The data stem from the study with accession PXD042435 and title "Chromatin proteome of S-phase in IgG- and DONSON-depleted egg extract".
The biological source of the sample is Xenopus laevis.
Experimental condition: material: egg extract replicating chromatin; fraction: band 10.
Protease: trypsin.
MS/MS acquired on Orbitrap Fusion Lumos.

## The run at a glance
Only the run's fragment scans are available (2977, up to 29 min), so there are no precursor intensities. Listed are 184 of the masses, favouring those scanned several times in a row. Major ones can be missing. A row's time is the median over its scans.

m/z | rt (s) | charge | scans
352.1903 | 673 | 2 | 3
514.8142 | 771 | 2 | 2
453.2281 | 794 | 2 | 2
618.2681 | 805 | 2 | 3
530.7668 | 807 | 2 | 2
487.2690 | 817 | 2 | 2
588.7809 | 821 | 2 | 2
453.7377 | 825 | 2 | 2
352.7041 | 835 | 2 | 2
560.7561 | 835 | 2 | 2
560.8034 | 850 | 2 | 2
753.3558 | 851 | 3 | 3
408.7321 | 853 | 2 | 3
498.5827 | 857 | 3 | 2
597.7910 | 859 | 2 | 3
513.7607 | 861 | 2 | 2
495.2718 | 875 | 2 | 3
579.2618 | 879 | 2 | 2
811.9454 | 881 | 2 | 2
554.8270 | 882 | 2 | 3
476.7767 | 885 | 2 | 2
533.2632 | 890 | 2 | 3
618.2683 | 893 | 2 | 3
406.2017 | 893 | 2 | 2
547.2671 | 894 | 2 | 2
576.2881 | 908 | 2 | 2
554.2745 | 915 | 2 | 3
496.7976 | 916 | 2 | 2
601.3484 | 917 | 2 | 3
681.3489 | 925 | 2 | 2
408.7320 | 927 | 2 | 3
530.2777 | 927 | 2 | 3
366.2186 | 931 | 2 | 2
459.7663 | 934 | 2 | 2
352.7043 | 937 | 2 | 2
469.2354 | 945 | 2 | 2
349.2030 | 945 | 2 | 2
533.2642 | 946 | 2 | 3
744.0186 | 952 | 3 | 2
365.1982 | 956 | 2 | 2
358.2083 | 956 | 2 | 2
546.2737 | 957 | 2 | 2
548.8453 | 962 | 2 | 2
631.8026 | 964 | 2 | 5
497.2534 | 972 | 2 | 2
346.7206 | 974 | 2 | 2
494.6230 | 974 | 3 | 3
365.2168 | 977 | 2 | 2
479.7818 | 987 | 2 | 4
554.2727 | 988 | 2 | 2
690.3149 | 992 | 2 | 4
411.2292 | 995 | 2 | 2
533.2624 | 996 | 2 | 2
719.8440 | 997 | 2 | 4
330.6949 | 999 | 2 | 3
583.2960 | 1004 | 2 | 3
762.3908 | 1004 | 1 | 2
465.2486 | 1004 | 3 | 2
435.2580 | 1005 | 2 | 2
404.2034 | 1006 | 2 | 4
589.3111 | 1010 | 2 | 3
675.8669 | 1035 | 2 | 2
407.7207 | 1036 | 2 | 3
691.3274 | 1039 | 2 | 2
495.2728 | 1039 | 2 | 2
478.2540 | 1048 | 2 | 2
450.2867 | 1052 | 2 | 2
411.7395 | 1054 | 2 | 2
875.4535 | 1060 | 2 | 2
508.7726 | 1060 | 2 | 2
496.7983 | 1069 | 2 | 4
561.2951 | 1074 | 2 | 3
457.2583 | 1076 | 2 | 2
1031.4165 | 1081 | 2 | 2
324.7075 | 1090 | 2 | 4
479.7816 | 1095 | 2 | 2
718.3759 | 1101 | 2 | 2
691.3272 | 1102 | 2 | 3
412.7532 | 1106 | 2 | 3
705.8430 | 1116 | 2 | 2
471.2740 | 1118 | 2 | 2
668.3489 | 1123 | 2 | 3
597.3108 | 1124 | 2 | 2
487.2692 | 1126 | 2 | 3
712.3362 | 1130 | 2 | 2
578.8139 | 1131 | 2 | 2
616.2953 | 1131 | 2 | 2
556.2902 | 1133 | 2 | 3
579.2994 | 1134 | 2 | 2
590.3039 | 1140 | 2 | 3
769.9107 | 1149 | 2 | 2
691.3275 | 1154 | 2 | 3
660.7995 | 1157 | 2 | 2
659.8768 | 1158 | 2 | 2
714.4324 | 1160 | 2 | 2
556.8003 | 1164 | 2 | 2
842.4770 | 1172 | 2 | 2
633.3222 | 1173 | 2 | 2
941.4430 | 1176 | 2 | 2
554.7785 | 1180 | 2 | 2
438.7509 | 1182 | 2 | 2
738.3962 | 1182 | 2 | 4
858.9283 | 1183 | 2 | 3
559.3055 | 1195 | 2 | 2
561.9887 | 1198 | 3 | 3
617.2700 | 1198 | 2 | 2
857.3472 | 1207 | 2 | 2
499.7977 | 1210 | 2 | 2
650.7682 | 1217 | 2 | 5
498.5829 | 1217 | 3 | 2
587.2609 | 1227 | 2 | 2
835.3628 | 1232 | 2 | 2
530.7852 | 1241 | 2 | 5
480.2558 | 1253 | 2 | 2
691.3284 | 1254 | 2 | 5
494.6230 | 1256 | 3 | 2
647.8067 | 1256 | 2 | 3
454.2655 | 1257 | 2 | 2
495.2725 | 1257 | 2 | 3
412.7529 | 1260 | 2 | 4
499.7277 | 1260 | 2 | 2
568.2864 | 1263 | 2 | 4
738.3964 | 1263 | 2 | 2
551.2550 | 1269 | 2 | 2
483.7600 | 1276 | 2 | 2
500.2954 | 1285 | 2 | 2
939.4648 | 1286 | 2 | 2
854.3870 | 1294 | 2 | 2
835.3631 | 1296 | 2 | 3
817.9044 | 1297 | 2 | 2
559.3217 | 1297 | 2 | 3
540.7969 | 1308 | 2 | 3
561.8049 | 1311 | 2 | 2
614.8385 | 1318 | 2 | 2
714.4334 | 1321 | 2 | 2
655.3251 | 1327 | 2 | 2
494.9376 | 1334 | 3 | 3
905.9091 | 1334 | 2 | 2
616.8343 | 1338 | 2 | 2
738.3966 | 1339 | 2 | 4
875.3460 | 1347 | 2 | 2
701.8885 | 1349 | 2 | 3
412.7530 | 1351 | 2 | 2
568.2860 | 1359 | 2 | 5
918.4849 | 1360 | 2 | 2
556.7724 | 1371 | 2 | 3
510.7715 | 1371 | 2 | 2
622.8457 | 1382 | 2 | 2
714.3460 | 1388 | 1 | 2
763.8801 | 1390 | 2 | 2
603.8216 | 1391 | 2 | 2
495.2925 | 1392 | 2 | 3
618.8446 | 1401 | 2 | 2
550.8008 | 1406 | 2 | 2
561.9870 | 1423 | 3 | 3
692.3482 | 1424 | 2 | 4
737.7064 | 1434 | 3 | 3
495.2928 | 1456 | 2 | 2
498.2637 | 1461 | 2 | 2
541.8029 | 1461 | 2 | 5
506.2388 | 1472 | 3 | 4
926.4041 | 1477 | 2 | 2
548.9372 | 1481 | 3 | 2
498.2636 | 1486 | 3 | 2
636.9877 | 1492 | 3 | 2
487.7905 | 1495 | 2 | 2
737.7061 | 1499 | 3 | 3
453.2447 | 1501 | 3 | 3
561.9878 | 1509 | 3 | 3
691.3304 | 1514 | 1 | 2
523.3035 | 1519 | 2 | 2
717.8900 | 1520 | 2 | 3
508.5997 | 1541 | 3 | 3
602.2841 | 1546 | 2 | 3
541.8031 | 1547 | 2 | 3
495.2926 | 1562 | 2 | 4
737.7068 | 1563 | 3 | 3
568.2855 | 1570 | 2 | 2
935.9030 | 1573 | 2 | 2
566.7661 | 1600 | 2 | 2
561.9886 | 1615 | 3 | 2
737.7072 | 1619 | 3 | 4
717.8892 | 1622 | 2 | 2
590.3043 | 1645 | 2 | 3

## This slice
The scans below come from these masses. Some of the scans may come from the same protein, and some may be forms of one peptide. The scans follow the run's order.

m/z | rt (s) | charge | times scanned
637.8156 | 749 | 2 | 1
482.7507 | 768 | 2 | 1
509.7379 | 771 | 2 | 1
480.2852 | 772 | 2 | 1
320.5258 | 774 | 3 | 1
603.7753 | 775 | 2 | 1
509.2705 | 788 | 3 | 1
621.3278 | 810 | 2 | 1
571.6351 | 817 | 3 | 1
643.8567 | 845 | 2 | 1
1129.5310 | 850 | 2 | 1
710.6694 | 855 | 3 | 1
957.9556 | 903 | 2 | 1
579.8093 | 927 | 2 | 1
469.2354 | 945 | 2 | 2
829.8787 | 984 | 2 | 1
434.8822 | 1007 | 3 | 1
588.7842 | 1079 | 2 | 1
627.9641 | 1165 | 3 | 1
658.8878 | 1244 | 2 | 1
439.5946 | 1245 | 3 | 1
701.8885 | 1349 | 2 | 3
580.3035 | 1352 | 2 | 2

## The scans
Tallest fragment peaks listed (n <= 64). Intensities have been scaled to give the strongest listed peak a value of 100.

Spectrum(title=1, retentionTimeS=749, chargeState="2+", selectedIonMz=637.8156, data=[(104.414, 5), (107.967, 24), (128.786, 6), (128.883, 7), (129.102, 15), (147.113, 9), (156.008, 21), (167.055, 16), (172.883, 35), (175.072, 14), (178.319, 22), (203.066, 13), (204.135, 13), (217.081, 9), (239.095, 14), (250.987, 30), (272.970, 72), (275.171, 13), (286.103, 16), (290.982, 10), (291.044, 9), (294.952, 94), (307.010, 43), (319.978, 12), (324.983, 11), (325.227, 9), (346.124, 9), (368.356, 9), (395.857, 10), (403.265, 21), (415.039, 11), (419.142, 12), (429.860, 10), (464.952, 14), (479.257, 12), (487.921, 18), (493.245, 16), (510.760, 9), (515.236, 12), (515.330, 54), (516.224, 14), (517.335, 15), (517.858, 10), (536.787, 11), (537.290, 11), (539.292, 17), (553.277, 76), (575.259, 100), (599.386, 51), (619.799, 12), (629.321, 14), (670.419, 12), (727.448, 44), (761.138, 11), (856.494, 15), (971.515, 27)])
Fragment assignments: 147.113 y1 +K, 204.135 y2 +G, 275.171 y3 +A, 403.265 y4 +K, 599.386 y6 +PV, 670.419 y7 +A, 727.448 y8 +G, 856.494 y9 +E, 971.515 y10 +D, 536.787 y11++ +T, 203.066 b2 +DS, 419.142 b4 +TD, 129.102 y1-H2O, 286.103 b3-H2O, 175.072 a2, 346.124 internal TDE, 537.290 y11++ iso1
Peptide call: DSTDEGAPVKAGK (prob. 99%)

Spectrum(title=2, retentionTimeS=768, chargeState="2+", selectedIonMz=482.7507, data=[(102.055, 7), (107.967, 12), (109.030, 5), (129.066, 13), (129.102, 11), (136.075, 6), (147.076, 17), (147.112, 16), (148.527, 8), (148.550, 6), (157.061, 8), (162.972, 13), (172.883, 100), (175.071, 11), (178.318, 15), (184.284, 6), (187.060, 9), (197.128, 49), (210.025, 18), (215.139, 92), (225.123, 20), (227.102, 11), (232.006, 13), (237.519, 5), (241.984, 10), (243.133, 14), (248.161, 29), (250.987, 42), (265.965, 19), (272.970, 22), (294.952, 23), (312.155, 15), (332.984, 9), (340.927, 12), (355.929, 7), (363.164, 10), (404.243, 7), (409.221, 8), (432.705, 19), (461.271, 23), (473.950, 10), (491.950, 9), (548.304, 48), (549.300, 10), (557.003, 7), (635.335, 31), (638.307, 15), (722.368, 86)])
Fragment assignments: 147.112 y1 +K, 248.161 y2 +T, 404.243 y4 +GV, 461.271 y5 +G, 548.304 y6 +S, 635.335 y7 +S, 722.368 y8 +S, 243.133 b2 +EL, 129.102 y1-H2O, 409.221 y9-H2O++, 225.123 b2-H2O, 312.155 b3-H2O, 102.055 a1, 215.139 a2, 147.076 internal SS-CO, 157.061 internal SS-H2O, 175.071 internal SS
Peptide call: ELSSSGGVTK (prob. 99%)

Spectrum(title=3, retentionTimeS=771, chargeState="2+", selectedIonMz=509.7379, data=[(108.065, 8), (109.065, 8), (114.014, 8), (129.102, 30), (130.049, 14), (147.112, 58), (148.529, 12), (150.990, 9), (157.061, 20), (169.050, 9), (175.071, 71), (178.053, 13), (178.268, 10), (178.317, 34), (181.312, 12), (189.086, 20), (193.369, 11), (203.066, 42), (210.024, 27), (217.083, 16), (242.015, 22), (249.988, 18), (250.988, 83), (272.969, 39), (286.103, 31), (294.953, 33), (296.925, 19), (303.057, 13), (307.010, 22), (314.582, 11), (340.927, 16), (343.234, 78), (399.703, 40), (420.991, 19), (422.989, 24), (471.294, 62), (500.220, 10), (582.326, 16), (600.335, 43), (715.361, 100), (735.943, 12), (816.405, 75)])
Relative to scan 1, this peptide measures about 256.16 Da lighter. The peaks in common include scan 1's b2 and y1. Moved by the same mass: that scan's y6 to 343.234 (y3 here), y8 to 471.294 (y5 here), y9 to 600.335 (y6 here), y10 to 715.361 (y7 here).
Fragment assignments: 147.112 y1 +K, 343.234 y3 +PV, 471.294 y5 +GA, 600.335 y6 +E, 715.361 y7 +D, 816.405 y8 +T, 203.066 b2 +DS, 129.102 y1-H2O, 582.326 y6-H2O, 399.703 y8-H2O++, 286.103 b3-H2O, 175.071 a2, 189.086 internal ST, 217.083 internal TD
Peptide call: DSTDEGAPVK (prob. 99%)

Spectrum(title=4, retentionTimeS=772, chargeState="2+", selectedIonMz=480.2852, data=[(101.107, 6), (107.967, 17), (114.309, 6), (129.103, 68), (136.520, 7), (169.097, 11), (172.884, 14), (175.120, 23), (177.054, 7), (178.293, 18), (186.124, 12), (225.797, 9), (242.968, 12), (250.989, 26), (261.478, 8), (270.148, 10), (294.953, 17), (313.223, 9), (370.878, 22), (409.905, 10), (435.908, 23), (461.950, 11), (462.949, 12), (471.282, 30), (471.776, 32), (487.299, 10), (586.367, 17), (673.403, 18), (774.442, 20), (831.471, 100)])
Fragment assignments: 175.120 y1 +R, 487.299 y4 +QAI, 586.367 y5 +V, 673.403 y6 +S, 774.442 y7 +T, 831.471 y8 +G, 186.124 b2 +KG, 169.097 b2-NH3, 270.148 b3-NH3, 101.107 a1, 471.282 prec-H2O++, 471.776 prec-NH3++
Peptide call: KGTSVQAIR (prob. 99%)

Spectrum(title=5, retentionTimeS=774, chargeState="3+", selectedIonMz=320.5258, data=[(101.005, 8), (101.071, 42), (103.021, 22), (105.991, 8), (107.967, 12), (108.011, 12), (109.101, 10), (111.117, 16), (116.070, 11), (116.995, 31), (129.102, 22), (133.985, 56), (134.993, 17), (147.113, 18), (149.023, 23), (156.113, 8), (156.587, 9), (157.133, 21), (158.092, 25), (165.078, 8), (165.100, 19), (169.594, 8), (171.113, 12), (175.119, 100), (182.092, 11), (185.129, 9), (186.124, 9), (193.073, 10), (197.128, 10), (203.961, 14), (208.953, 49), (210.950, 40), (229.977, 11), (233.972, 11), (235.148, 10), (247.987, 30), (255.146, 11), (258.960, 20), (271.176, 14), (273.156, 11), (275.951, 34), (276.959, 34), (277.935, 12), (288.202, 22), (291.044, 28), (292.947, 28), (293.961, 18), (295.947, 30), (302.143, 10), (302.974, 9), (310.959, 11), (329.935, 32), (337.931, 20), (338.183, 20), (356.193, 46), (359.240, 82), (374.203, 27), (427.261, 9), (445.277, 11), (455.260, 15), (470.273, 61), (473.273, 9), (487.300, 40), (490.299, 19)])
Same neutral mass as scan 4, in a different charge state and at about the same time. Recurring here: scan 4's b2, y1 and y4.
Fragment assignments: 175.119 y1 +R, 288.202 y2 +I, 359.240 y3 +A, 487.300 y4 +Q, 186.124 b2 +KG, 374.203 b4 +TS, 473.273 b5 +V, 158.092 y1-NH3, 271.176 y2-NH3, 470.273 y4-NH3, 356.193 b4-H2O, 455.260 b5-H2O, 445.277 a5, 101.071 imm. Q
Peptide call: KGTSVQAIR (prob. 98%)

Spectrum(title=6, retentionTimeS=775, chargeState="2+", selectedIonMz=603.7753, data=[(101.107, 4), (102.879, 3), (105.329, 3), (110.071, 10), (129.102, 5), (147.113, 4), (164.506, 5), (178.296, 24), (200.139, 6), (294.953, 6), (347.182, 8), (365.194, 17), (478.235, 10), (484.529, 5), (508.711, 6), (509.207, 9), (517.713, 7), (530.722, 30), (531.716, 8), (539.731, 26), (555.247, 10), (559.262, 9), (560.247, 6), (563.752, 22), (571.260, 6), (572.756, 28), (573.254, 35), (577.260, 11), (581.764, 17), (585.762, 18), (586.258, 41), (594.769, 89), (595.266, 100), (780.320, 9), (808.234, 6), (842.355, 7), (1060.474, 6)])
Fragment assignments: no assignments
Peptide call: no confident match

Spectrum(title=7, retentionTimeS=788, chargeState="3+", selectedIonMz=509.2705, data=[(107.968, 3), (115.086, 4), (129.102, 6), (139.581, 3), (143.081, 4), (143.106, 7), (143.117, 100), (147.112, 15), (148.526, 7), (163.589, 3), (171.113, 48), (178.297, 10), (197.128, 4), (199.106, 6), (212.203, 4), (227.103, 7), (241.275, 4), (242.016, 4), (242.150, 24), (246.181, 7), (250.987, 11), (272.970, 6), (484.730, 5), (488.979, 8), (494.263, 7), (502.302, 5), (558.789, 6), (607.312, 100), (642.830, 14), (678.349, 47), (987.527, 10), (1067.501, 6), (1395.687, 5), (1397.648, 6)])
Fragment assignments: 147.112 y1 +K, 246.181 y2 +V, 502.302 y5 +NAA, 987.527 y10, 494.263 y10++, 558.789 y11++ +E, 607.312 y12++ +P, 642.830 y13++ +A, 678.349 y14++ +A, 171.113 b2 +AV, 242.150 b3 +A, 129.102 y1-H2O, 143.117 a2, 115.086 internal AA-CO, 143.081 internal AA, 199.106 internal PE-CO, 227.103 internal PE
Peptide call: AVAAPEGGNKENAAVK (prob. 99%)

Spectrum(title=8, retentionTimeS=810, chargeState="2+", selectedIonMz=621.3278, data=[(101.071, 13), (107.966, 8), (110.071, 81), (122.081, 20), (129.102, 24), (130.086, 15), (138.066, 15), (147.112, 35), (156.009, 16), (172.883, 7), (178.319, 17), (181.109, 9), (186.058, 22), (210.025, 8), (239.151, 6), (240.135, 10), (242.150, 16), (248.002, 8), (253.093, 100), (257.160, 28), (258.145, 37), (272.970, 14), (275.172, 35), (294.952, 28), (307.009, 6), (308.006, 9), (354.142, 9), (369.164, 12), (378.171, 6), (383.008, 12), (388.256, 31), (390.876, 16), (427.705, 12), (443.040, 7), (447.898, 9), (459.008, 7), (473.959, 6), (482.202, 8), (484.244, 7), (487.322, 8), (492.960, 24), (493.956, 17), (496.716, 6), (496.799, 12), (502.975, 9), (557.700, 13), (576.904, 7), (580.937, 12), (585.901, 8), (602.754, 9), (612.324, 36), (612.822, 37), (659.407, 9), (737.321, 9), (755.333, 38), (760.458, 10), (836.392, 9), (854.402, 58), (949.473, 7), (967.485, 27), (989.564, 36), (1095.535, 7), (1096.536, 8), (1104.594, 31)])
Fragment assignments: 147.112 y1 +K, 275.172 y2 +Q, 388.256 y3 +L, 487.322 y4 +V, 659.407 y6 +TA, 760.458 y7 +T, 989.564 y9 +TQ, 1104.594 y10 +D, 253.093 b2 +HD, 354.142 b3 +T, 482.202 b4 +Q, 755.333 b7 +TTA, 378.171 b7++, 854.402 b8 +V, 427.705 b8++, 967.485 b9 +L, 484.244 b9++, 1095.535 b10 +Q, 129.102 y1-H2O, 130.086 y1-NH3, 257.160 y2-H2O, 258.145 y2-NH3, 737.321 b7-H2O, 369.164 b7-H2O++, 836.392 b8-H2O, 949.473 b9-H2O, 612.324 prec-H2O++, 612.822 prec-NH3++, 242.150 internal LQ, 101.071 imm. Q, 110.071 imm. H, 1096.536 b10 iso1
Peptide call: HDTQTTAVLQK (prob. 99%)

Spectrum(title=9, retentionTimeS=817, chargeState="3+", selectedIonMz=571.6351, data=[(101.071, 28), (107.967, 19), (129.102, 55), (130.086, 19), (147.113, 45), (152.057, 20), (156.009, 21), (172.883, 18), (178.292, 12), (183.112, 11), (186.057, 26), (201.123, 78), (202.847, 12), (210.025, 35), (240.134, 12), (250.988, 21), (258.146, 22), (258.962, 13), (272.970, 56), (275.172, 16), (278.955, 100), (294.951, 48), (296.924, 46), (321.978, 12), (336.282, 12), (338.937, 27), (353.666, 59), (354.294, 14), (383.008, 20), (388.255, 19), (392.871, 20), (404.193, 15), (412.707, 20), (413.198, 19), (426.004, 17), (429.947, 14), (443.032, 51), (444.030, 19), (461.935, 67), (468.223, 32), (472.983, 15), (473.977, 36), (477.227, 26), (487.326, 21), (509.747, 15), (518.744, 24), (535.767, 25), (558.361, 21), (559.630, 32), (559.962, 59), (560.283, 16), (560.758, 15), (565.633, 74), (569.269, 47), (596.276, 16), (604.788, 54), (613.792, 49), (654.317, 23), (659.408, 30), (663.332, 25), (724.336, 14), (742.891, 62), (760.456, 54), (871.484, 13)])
Relative to scan 8, the neutral mass is about 471.24 Da heavier. Recurring here: scan 8's y1, y2, y3, y4, y6 and y7. Moved by the same mass, divided by the ion's charge: that scan's b2 to 724.336 (b6 here), b7++ to 613.792 (b11++ here), b8++ to 663.332 (b12++ here).
Fragment assignments: 147.113 y1 +K, 275.172 y2 +Q, 388.255 y3 +L, 487.326 y4 +V, 558.361 y5 +A, 659.408 y6 +T, 760.456 y7 +T, 742.891 y13++, 724.336 b6, 413.198 b7++ +T, 477.227 b8++ +Q, 613.792 b11++ +TTA, 663.332 b12++ +V, 129.102 y1-H2O, 130.086 y1-NH3, 258.146 y2-NH3, 871.484 y8-NH3, 353.666 b6-H2O++, 404.193 b7-H2O++, 468.223 b8-H2O++, 518.744 b9-H2O++, 569.269 b10-H2O++, 604.788 b11-H2O++, 654.317 b12-H2O++, 201.123 a2, 565.633 prec-H2O+++, 101.071 imm. Q
Peptide call: EVSRHDTQTTAVLQK (prob. 99%)

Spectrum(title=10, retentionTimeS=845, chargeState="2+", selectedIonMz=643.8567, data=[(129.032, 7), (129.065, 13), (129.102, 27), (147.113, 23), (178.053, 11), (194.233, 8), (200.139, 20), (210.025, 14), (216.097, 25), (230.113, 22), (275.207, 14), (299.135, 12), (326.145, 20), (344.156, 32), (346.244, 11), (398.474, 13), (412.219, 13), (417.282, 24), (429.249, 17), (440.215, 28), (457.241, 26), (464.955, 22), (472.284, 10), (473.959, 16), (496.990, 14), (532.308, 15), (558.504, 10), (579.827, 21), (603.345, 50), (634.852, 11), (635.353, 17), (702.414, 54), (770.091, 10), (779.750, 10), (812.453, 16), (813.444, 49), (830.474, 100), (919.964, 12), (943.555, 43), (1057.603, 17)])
Fragment assignments: 147.113 y1 +K, 275.207 y2 +K, 346.244 y3 +A, 417.282 y4 +A, 532.308 y5 +D, 603.345 y6 +A, 702.414 y7 +V, 830.474 y8 +Q, 943.555 y9 +I, 472.284 y9++, 1057.603 y10 +N, 579.827 y11++ +T, 129.065 b2 +GA, 230.113 b3 +T, 344.156 b4 +N, 457.241 b5 +I, 129.102 y1-H2O, 813.444 y8-NH3, 326.145 b4-H2O, 440.215 b5-NH3, 429.249 a5, 634.852 prec-H2O++, 200.139 internal AK, 216.097 internal TN, 635.353 prec-H2O++ iso1
Peptide call: GATNIQVADAAKK (prob. 99%)

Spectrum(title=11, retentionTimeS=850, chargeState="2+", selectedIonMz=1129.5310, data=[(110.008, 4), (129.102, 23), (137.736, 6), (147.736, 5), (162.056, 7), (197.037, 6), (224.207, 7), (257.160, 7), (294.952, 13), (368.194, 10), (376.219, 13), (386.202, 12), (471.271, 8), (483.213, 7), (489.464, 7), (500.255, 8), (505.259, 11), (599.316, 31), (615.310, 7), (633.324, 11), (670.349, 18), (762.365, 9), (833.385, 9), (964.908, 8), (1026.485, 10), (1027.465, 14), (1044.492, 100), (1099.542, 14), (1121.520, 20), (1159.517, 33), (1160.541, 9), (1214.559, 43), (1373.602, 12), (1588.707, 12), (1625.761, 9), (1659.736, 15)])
Fragment assignments: 376.219 y3 +TQK, 505.259 y4 +E, 633.324 y5 +Q, 762.365 y6 +E, 833.385 y7 +A, 1044.492 y9 +PN, 1159.517 y10 +D, 1588.707 y14, 1659.736 y15 +A, 257.160 b3 +AGK, 386.202 b4 +E, 500.255 b5 +N, 599.316 b6 +V, 670.349 b7 +A, 1099.542 b11, 1214.559 b12 +D, 1625.761 b16, 129.102 y1-H2O, 615.310 y5-H2O, 1026.485 y9-H2O, 1027.465 y9-NH3, 368.194 b4-H2O, 483.213 b5-NH3
Peptide call: AGKENVASENVDPNAEQETQK (prob. 99%)

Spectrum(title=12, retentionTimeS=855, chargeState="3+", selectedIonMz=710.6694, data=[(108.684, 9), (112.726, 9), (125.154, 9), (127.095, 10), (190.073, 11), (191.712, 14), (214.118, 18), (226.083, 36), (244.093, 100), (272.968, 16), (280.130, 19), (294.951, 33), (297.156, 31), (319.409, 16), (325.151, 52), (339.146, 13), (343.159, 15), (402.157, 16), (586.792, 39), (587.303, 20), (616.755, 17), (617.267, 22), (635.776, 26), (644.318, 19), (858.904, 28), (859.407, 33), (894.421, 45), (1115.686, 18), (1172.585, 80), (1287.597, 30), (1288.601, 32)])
Fragment assignments: 1172.585 y10, 586.792 y10++, 1287.597 y11 +D, 644.318 y11++, 858.904 y15++, 894.421 y16++ +A, 244.093 b2 +EN, 343.159 b3 +V, 226.083 b2-H2O, 325.151 b3-H2O, 214.118 internal NV, 859.407 y15++ iso1, 1288.601 y11 iso1
Peptide call: ENVASENVDPNAEQETQKK (prob. 90%)

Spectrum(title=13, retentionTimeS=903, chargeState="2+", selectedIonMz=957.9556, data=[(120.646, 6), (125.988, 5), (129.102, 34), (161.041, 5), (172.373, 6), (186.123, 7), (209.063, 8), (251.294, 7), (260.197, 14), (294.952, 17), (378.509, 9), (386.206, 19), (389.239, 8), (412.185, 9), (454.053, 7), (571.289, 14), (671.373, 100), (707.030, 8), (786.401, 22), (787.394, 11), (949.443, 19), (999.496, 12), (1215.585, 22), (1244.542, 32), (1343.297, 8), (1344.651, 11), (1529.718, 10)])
Fragment assignments: 260.197 y2 +LK, 389.239 y3 +E, 671.373 y6 +PNA, 786.401 y7 +D, 999.496 y9 +NV, 1215.585 y11 +SE, 1344.651 y12 +E, 1529.718 y14 +NA, 386.206 b4, 571.289 b6 +NA, 1244.542 b12, 129.102 y1-H2O, 949.443 prec-NH3++, 186.123 internal GK, 412.185 internal PNAE
Peptide call: AGKENAESENVDPNAELK (prob. 90%)

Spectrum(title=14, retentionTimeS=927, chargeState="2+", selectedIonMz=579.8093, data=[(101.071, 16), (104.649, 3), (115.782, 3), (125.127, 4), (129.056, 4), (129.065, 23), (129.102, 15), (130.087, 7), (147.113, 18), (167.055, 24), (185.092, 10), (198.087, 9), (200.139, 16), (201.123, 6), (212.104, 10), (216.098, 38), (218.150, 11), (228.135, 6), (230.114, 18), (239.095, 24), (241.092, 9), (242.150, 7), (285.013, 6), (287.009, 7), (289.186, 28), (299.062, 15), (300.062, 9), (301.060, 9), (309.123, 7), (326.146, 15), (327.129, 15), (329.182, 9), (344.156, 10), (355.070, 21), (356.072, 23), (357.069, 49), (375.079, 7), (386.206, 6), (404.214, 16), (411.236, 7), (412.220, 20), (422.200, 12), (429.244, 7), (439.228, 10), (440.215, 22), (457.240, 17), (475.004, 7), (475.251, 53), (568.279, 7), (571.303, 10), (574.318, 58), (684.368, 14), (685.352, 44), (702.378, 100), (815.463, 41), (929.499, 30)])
Relative to scan 10, this peptide measures about 128.09 Da lighter. Shared peaks include scan 10's b2, b3, b4, b5 and y1. Shifted by that mass: scan 10's y3 to 218.150 (y2 here), y4 to 289.186 (y3 here), y5 to 404.214 (y4 here), y6 to 475.251 (y5 here), y7 to 574.318 (y6 here).
Fragment assignments: 147.113 y1 +K, 218.150 y2 +A, 289.186 y3 +A, 404.214 y4 +D, 475.251 y5 +A, 574.318 y6 +V, 702.378 y7 +Q, 815.463 y8 +I, 929.499 y9 +N, 129.065 b2 +GA, 230.114 b3 +T, 344.156 b4 +N, 457.240 b5 +I, 684.368 b7 +QV, 129.102 y1-H2O, 130.087 y1-NH3, 200.139 y2-H2O, 201.123 y2-NH3, 386.206 y4-H2O, 685.352 y7-NH3, 212.104 b3-H2O, 326.146 b4-H2O, 327.129 b4-NH3, 439.228 b5-H2O, 440.215 b5-NH3, 101.071 a2, 429.244 a5, 198.087 internal TN-H2O, 216.098 internal TN, 228.135 internal NI, 242.150 internal IQ, 329.182 internal TNI
Peptide call: GATNIQVADAAK (prob. 99%)

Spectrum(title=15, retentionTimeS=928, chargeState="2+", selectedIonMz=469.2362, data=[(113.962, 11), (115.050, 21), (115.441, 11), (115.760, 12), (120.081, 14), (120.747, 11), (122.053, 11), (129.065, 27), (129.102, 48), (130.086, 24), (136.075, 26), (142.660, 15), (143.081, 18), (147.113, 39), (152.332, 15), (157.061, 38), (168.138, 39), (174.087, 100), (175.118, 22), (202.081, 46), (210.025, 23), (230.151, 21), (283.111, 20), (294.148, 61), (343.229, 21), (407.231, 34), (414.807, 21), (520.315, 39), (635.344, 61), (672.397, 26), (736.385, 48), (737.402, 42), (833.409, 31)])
Fragment assignments: 147.113 y1 +K, 294.148 y2 +M(+15.99), 407.231 y3 +L, 520.315 y4 +L, 635.344 y5 +D, 736.385 y6 +T, 202.081 b2 +NS, 129.102 y1-H2O, 130.086 y1-NH3, 230.151 y2-CH4SO, 174.087 a2
Peptide call: NSTDLLM(+15.99)K (prob. 99%)

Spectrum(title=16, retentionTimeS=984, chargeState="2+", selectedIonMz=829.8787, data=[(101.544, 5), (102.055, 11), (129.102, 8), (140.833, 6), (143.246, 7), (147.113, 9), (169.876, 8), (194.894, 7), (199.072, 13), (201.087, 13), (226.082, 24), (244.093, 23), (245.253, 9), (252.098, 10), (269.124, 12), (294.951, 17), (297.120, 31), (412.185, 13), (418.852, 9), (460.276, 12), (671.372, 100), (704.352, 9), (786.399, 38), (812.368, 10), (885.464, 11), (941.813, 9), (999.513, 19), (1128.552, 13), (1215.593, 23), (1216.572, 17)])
Relative to scan 13, the neutral mass is about 256.15 Da lighter. The peaks in common include scan 13's y6, y7, y9 and y11.
Fragment assignments: 147.113 y1 +K, 460.276 y4 +AEL, 671.372 y6 +PN, 786.399 y7 +D, 885.464 y8 +V, 999.513 y9 +N, 1128.552 y10 +E, 1215.593 y11 +S, 244.093 b2 +EN, 129.102 y1-H2O, 226.082 b2-H2O, 297.120 b3-H2O, 102.055 a1, 201.087 internal AE, 412.185 internal PNAE
Peptide call: ENAESENVDPNAELK (prob. 99%)

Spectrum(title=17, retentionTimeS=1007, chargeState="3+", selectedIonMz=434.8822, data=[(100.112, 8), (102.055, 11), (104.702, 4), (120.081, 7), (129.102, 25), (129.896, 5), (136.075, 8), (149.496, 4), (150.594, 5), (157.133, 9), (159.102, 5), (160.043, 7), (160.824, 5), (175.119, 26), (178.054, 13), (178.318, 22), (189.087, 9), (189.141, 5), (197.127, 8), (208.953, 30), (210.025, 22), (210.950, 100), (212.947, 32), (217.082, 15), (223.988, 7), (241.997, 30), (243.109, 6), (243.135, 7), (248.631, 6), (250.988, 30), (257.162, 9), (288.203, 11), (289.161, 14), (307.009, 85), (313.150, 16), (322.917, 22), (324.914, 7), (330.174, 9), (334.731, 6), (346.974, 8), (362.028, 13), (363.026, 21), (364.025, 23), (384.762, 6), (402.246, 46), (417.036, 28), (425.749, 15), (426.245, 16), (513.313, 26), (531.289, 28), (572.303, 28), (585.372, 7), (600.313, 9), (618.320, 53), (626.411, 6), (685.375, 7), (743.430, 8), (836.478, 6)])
Fragment assignments: no assignments
Peptide call: not identified

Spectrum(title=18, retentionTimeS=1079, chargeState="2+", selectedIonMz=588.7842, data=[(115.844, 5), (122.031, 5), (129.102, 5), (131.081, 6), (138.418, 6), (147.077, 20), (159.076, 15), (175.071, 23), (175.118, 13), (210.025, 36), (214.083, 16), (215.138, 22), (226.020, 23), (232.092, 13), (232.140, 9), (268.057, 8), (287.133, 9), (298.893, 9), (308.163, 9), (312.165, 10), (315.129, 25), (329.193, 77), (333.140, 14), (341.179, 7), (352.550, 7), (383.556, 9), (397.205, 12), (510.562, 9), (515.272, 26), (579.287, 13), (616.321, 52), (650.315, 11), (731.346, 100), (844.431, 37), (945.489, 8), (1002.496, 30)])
Fragment assignments: 175.118 y1 +R, 232.140 y2 +G, 329.193 y3 +P, 515.272 y4 +W, 616.321 y5 +T, 731.346 y6 +D, 844.431 y7 +I, 1002.496 y9 +GT, 175.071 b2 +SS, 232.092 b3 +G, 333.140 b4 +T, 312.165 y3-NH3, 214.083 b3-H2O, 315.129 b4-H2O, 147.077 a2, 131.081 internal GT-CO, 159.076 internal GT, 215.138 internal TI
Peptide call: SSGTIDTWPGR (prob. 99%)

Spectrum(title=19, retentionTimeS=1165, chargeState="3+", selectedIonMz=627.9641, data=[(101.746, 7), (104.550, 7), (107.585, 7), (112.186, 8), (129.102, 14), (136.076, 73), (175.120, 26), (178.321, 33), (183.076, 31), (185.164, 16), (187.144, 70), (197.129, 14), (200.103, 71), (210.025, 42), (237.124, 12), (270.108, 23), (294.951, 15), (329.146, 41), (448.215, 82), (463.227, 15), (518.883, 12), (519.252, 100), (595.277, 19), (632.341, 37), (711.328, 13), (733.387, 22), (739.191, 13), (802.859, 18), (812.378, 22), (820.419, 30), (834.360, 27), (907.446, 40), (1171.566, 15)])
Fragment assignments: 175.120 y1 +R, 448.215 y4 +GSE, 519.252 y5 +A, 632.341 y6 +L, 733.387 y7 +T, 820.419 y8 +S, 907.446 y9 +S, 1171.566 y11 +TY, 200.103 b2 +AQ, 329.146 b3 +E, 711.328 b7, 812.378 b8 +T, 183.076 b2-NH3, 270.108 internal PGD, 136.076 imm. Y
Peptide call: AQEPGDITYSSTLAGSER (prob. 99%)

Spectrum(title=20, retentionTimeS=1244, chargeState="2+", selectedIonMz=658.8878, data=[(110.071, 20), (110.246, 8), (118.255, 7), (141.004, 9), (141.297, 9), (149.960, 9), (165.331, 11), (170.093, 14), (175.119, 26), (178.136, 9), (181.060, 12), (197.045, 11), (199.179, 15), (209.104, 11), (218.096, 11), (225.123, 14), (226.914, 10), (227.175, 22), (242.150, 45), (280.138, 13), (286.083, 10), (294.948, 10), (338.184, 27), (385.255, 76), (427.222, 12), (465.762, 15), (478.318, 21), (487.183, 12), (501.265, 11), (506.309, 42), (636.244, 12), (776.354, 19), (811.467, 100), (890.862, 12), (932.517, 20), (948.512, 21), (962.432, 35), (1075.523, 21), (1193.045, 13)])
Fragment assignments: 175.119 y1 +R, 385.255 y3 +PL, 811.467 y7, 227.175 b2 +IL, 506.309 b5 +AAH, 932.517 b9, 465.762 y8-H2O++, 199.179 a2, 209.104 internal AH, 280.138 internal AAH, 427.222 internal PTLD, 110.071 imm. H
Peptide call: ILAAHPTLDPLR (prob. 90%)

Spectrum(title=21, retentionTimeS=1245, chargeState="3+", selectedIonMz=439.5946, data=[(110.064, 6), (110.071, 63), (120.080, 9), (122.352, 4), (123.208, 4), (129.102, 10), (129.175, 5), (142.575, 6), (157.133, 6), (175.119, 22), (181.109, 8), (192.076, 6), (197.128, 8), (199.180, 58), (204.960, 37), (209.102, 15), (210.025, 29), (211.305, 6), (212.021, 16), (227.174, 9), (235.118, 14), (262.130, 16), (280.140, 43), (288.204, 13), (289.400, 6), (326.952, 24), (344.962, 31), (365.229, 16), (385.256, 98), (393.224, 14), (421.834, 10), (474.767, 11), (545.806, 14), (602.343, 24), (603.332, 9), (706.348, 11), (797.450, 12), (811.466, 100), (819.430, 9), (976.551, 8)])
The same neutral mass as scan 20, at another charge and at about the same time. Recurring here: that scan's b2, y1, y3 and y7.
Fragment assignments: 175.119 y1 +R, 288.204 y2 +L, 385.256 y3 +P, 811.466 y7, 474.767 y8++ +H, 545.806 y10++ +AA, 602.343 y11++ +L, 227.174 b2 +IL, 199.180 a2, 181.109 internal AH-CO, 209.102 internal AH, 235.118 internal HP, 280.140 internal AAH, 393.224 internal LAAH, 110.071 imm. H
Peptide call: ILAAHPTLDPLR (prob. 99%)

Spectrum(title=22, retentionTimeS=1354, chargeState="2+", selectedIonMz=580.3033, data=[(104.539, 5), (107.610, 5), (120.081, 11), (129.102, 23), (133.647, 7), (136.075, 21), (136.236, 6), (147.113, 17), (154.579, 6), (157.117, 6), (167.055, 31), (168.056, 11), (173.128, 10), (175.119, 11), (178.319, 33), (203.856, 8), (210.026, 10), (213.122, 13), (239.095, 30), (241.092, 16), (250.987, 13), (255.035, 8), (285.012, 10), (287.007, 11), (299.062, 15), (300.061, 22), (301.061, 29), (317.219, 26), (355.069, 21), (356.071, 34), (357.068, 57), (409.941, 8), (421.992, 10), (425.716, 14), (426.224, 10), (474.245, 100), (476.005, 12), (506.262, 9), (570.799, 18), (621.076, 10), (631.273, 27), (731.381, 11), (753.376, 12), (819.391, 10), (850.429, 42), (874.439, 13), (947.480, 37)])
Fragment assignments: 147.113 y1 +K, 317.219 y3 +LG, 753.376 y7, 850.429 y8 +P, 425.716 y8++, 947.480 y9 +P, 474.245 y9++, 213.122 b2 +(+42.01)-AV, 129.102 y1-H2O, 631.273 internal PPSYAD, 136.075 imm. Y
Peptide call: (+42.01)-AVPPSYADLGK (prob. 99%)

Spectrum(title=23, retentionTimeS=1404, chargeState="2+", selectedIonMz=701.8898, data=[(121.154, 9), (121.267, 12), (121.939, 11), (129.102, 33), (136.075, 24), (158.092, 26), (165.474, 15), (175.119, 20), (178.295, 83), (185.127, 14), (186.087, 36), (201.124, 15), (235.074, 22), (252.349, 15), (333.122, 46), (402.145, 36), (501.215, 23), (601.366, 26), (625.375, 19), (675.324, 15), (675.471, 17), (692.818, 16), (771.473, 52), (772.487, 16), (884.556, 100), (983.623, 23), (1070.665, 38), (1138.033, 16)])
Fragment assignments: 601.366 y5, 771.473 y7 +AV, 884.556 y8 +L, 983.623 y9 +V, 1070.665 y10 +S, 186.087 b2 +NA, 333.122 b3 +M(+15.99), 129.102 y1-H2O, 402.145 b4-H2O, 501.215 b5-H2O, 158.092 a2, 185.127 internal LA, 235.074 internal M(+15.99)S
Peptide call: NAM(+15.99)SVLAVNNLLK (prob. 99%)

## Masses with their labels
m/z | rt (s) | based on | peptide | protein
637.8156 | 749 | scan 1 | DSTDEGAPVKAGK | b4
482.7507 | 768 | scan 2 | ELSSSGGVTK | seh1l-a (or a close relative)
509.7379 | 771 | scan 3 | DSTDEGAPVK | b4
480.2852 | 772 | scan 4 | KGTSVQAIR | b4
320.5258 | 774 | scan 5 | KGTSVQAIR | b4
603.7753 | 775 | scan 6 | unknown | -
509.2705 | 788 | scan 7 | AVAAPEGGNKENAAVK | b4
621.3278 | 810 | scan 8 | HDTQTTAVLQK | upk3a.L
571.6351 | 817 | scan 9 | EVSRHDTQTTAVLQK | upk3a.L
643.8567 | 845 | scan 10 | GATNIQVADAAKK | upk3a.L
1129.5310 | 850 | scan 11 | AGKENVASENVDPNAEQETQK | b4
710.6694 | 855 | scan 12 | ENVASENVDPNAEQETQKK | b4
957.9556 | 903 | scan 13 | AGKENAESENVDPNAELK | a variant or close relative of b4
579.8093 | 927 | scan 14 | GATNIQVADAAK | upk3a.L
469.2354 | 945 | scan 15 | NSTDLLM(+15.99)K | arpc5-a
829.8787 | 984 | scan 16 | ENAESENVDPNAELK | a variant or close relative of b4
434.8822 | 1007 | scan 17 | unknown | -
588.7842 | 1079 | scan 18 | SSGTIDTWPGR | upk3a.L
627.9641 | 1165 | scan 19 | AQEPGDITYSSTLAGSER | upk3a.L
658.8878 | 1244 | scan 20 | ILAAHPTLDPLR | a variant or close relative of b4
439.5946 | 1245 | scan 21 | ILAAHPTLDPLR | a variant or close relative of b4
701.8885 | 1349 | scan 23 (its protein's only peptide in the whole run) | NAM(+15.99)SVLAVNNLLK | Glyoxylate reductase/hydroxypyruvate reductase (Q6NTT1) (rests on one peptide)
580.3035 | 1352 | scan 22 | (+42.01)-AVPPSYADLGK | vdac2

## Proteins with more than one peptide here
- Scans 1, 3, 4, 5, 7, 11, 12, 13, 16, 20 and 21: 9 peptides of Protein B4 (b4, P15308) or of its close relatives.
- Scans 8, 9, 10, 14, 18 and 19: 6 peptides of LOC398743 protein (upk3a.L, Q75W53). These scans cover residues 64-76, 177-187 and 226-258 of its 265 residues.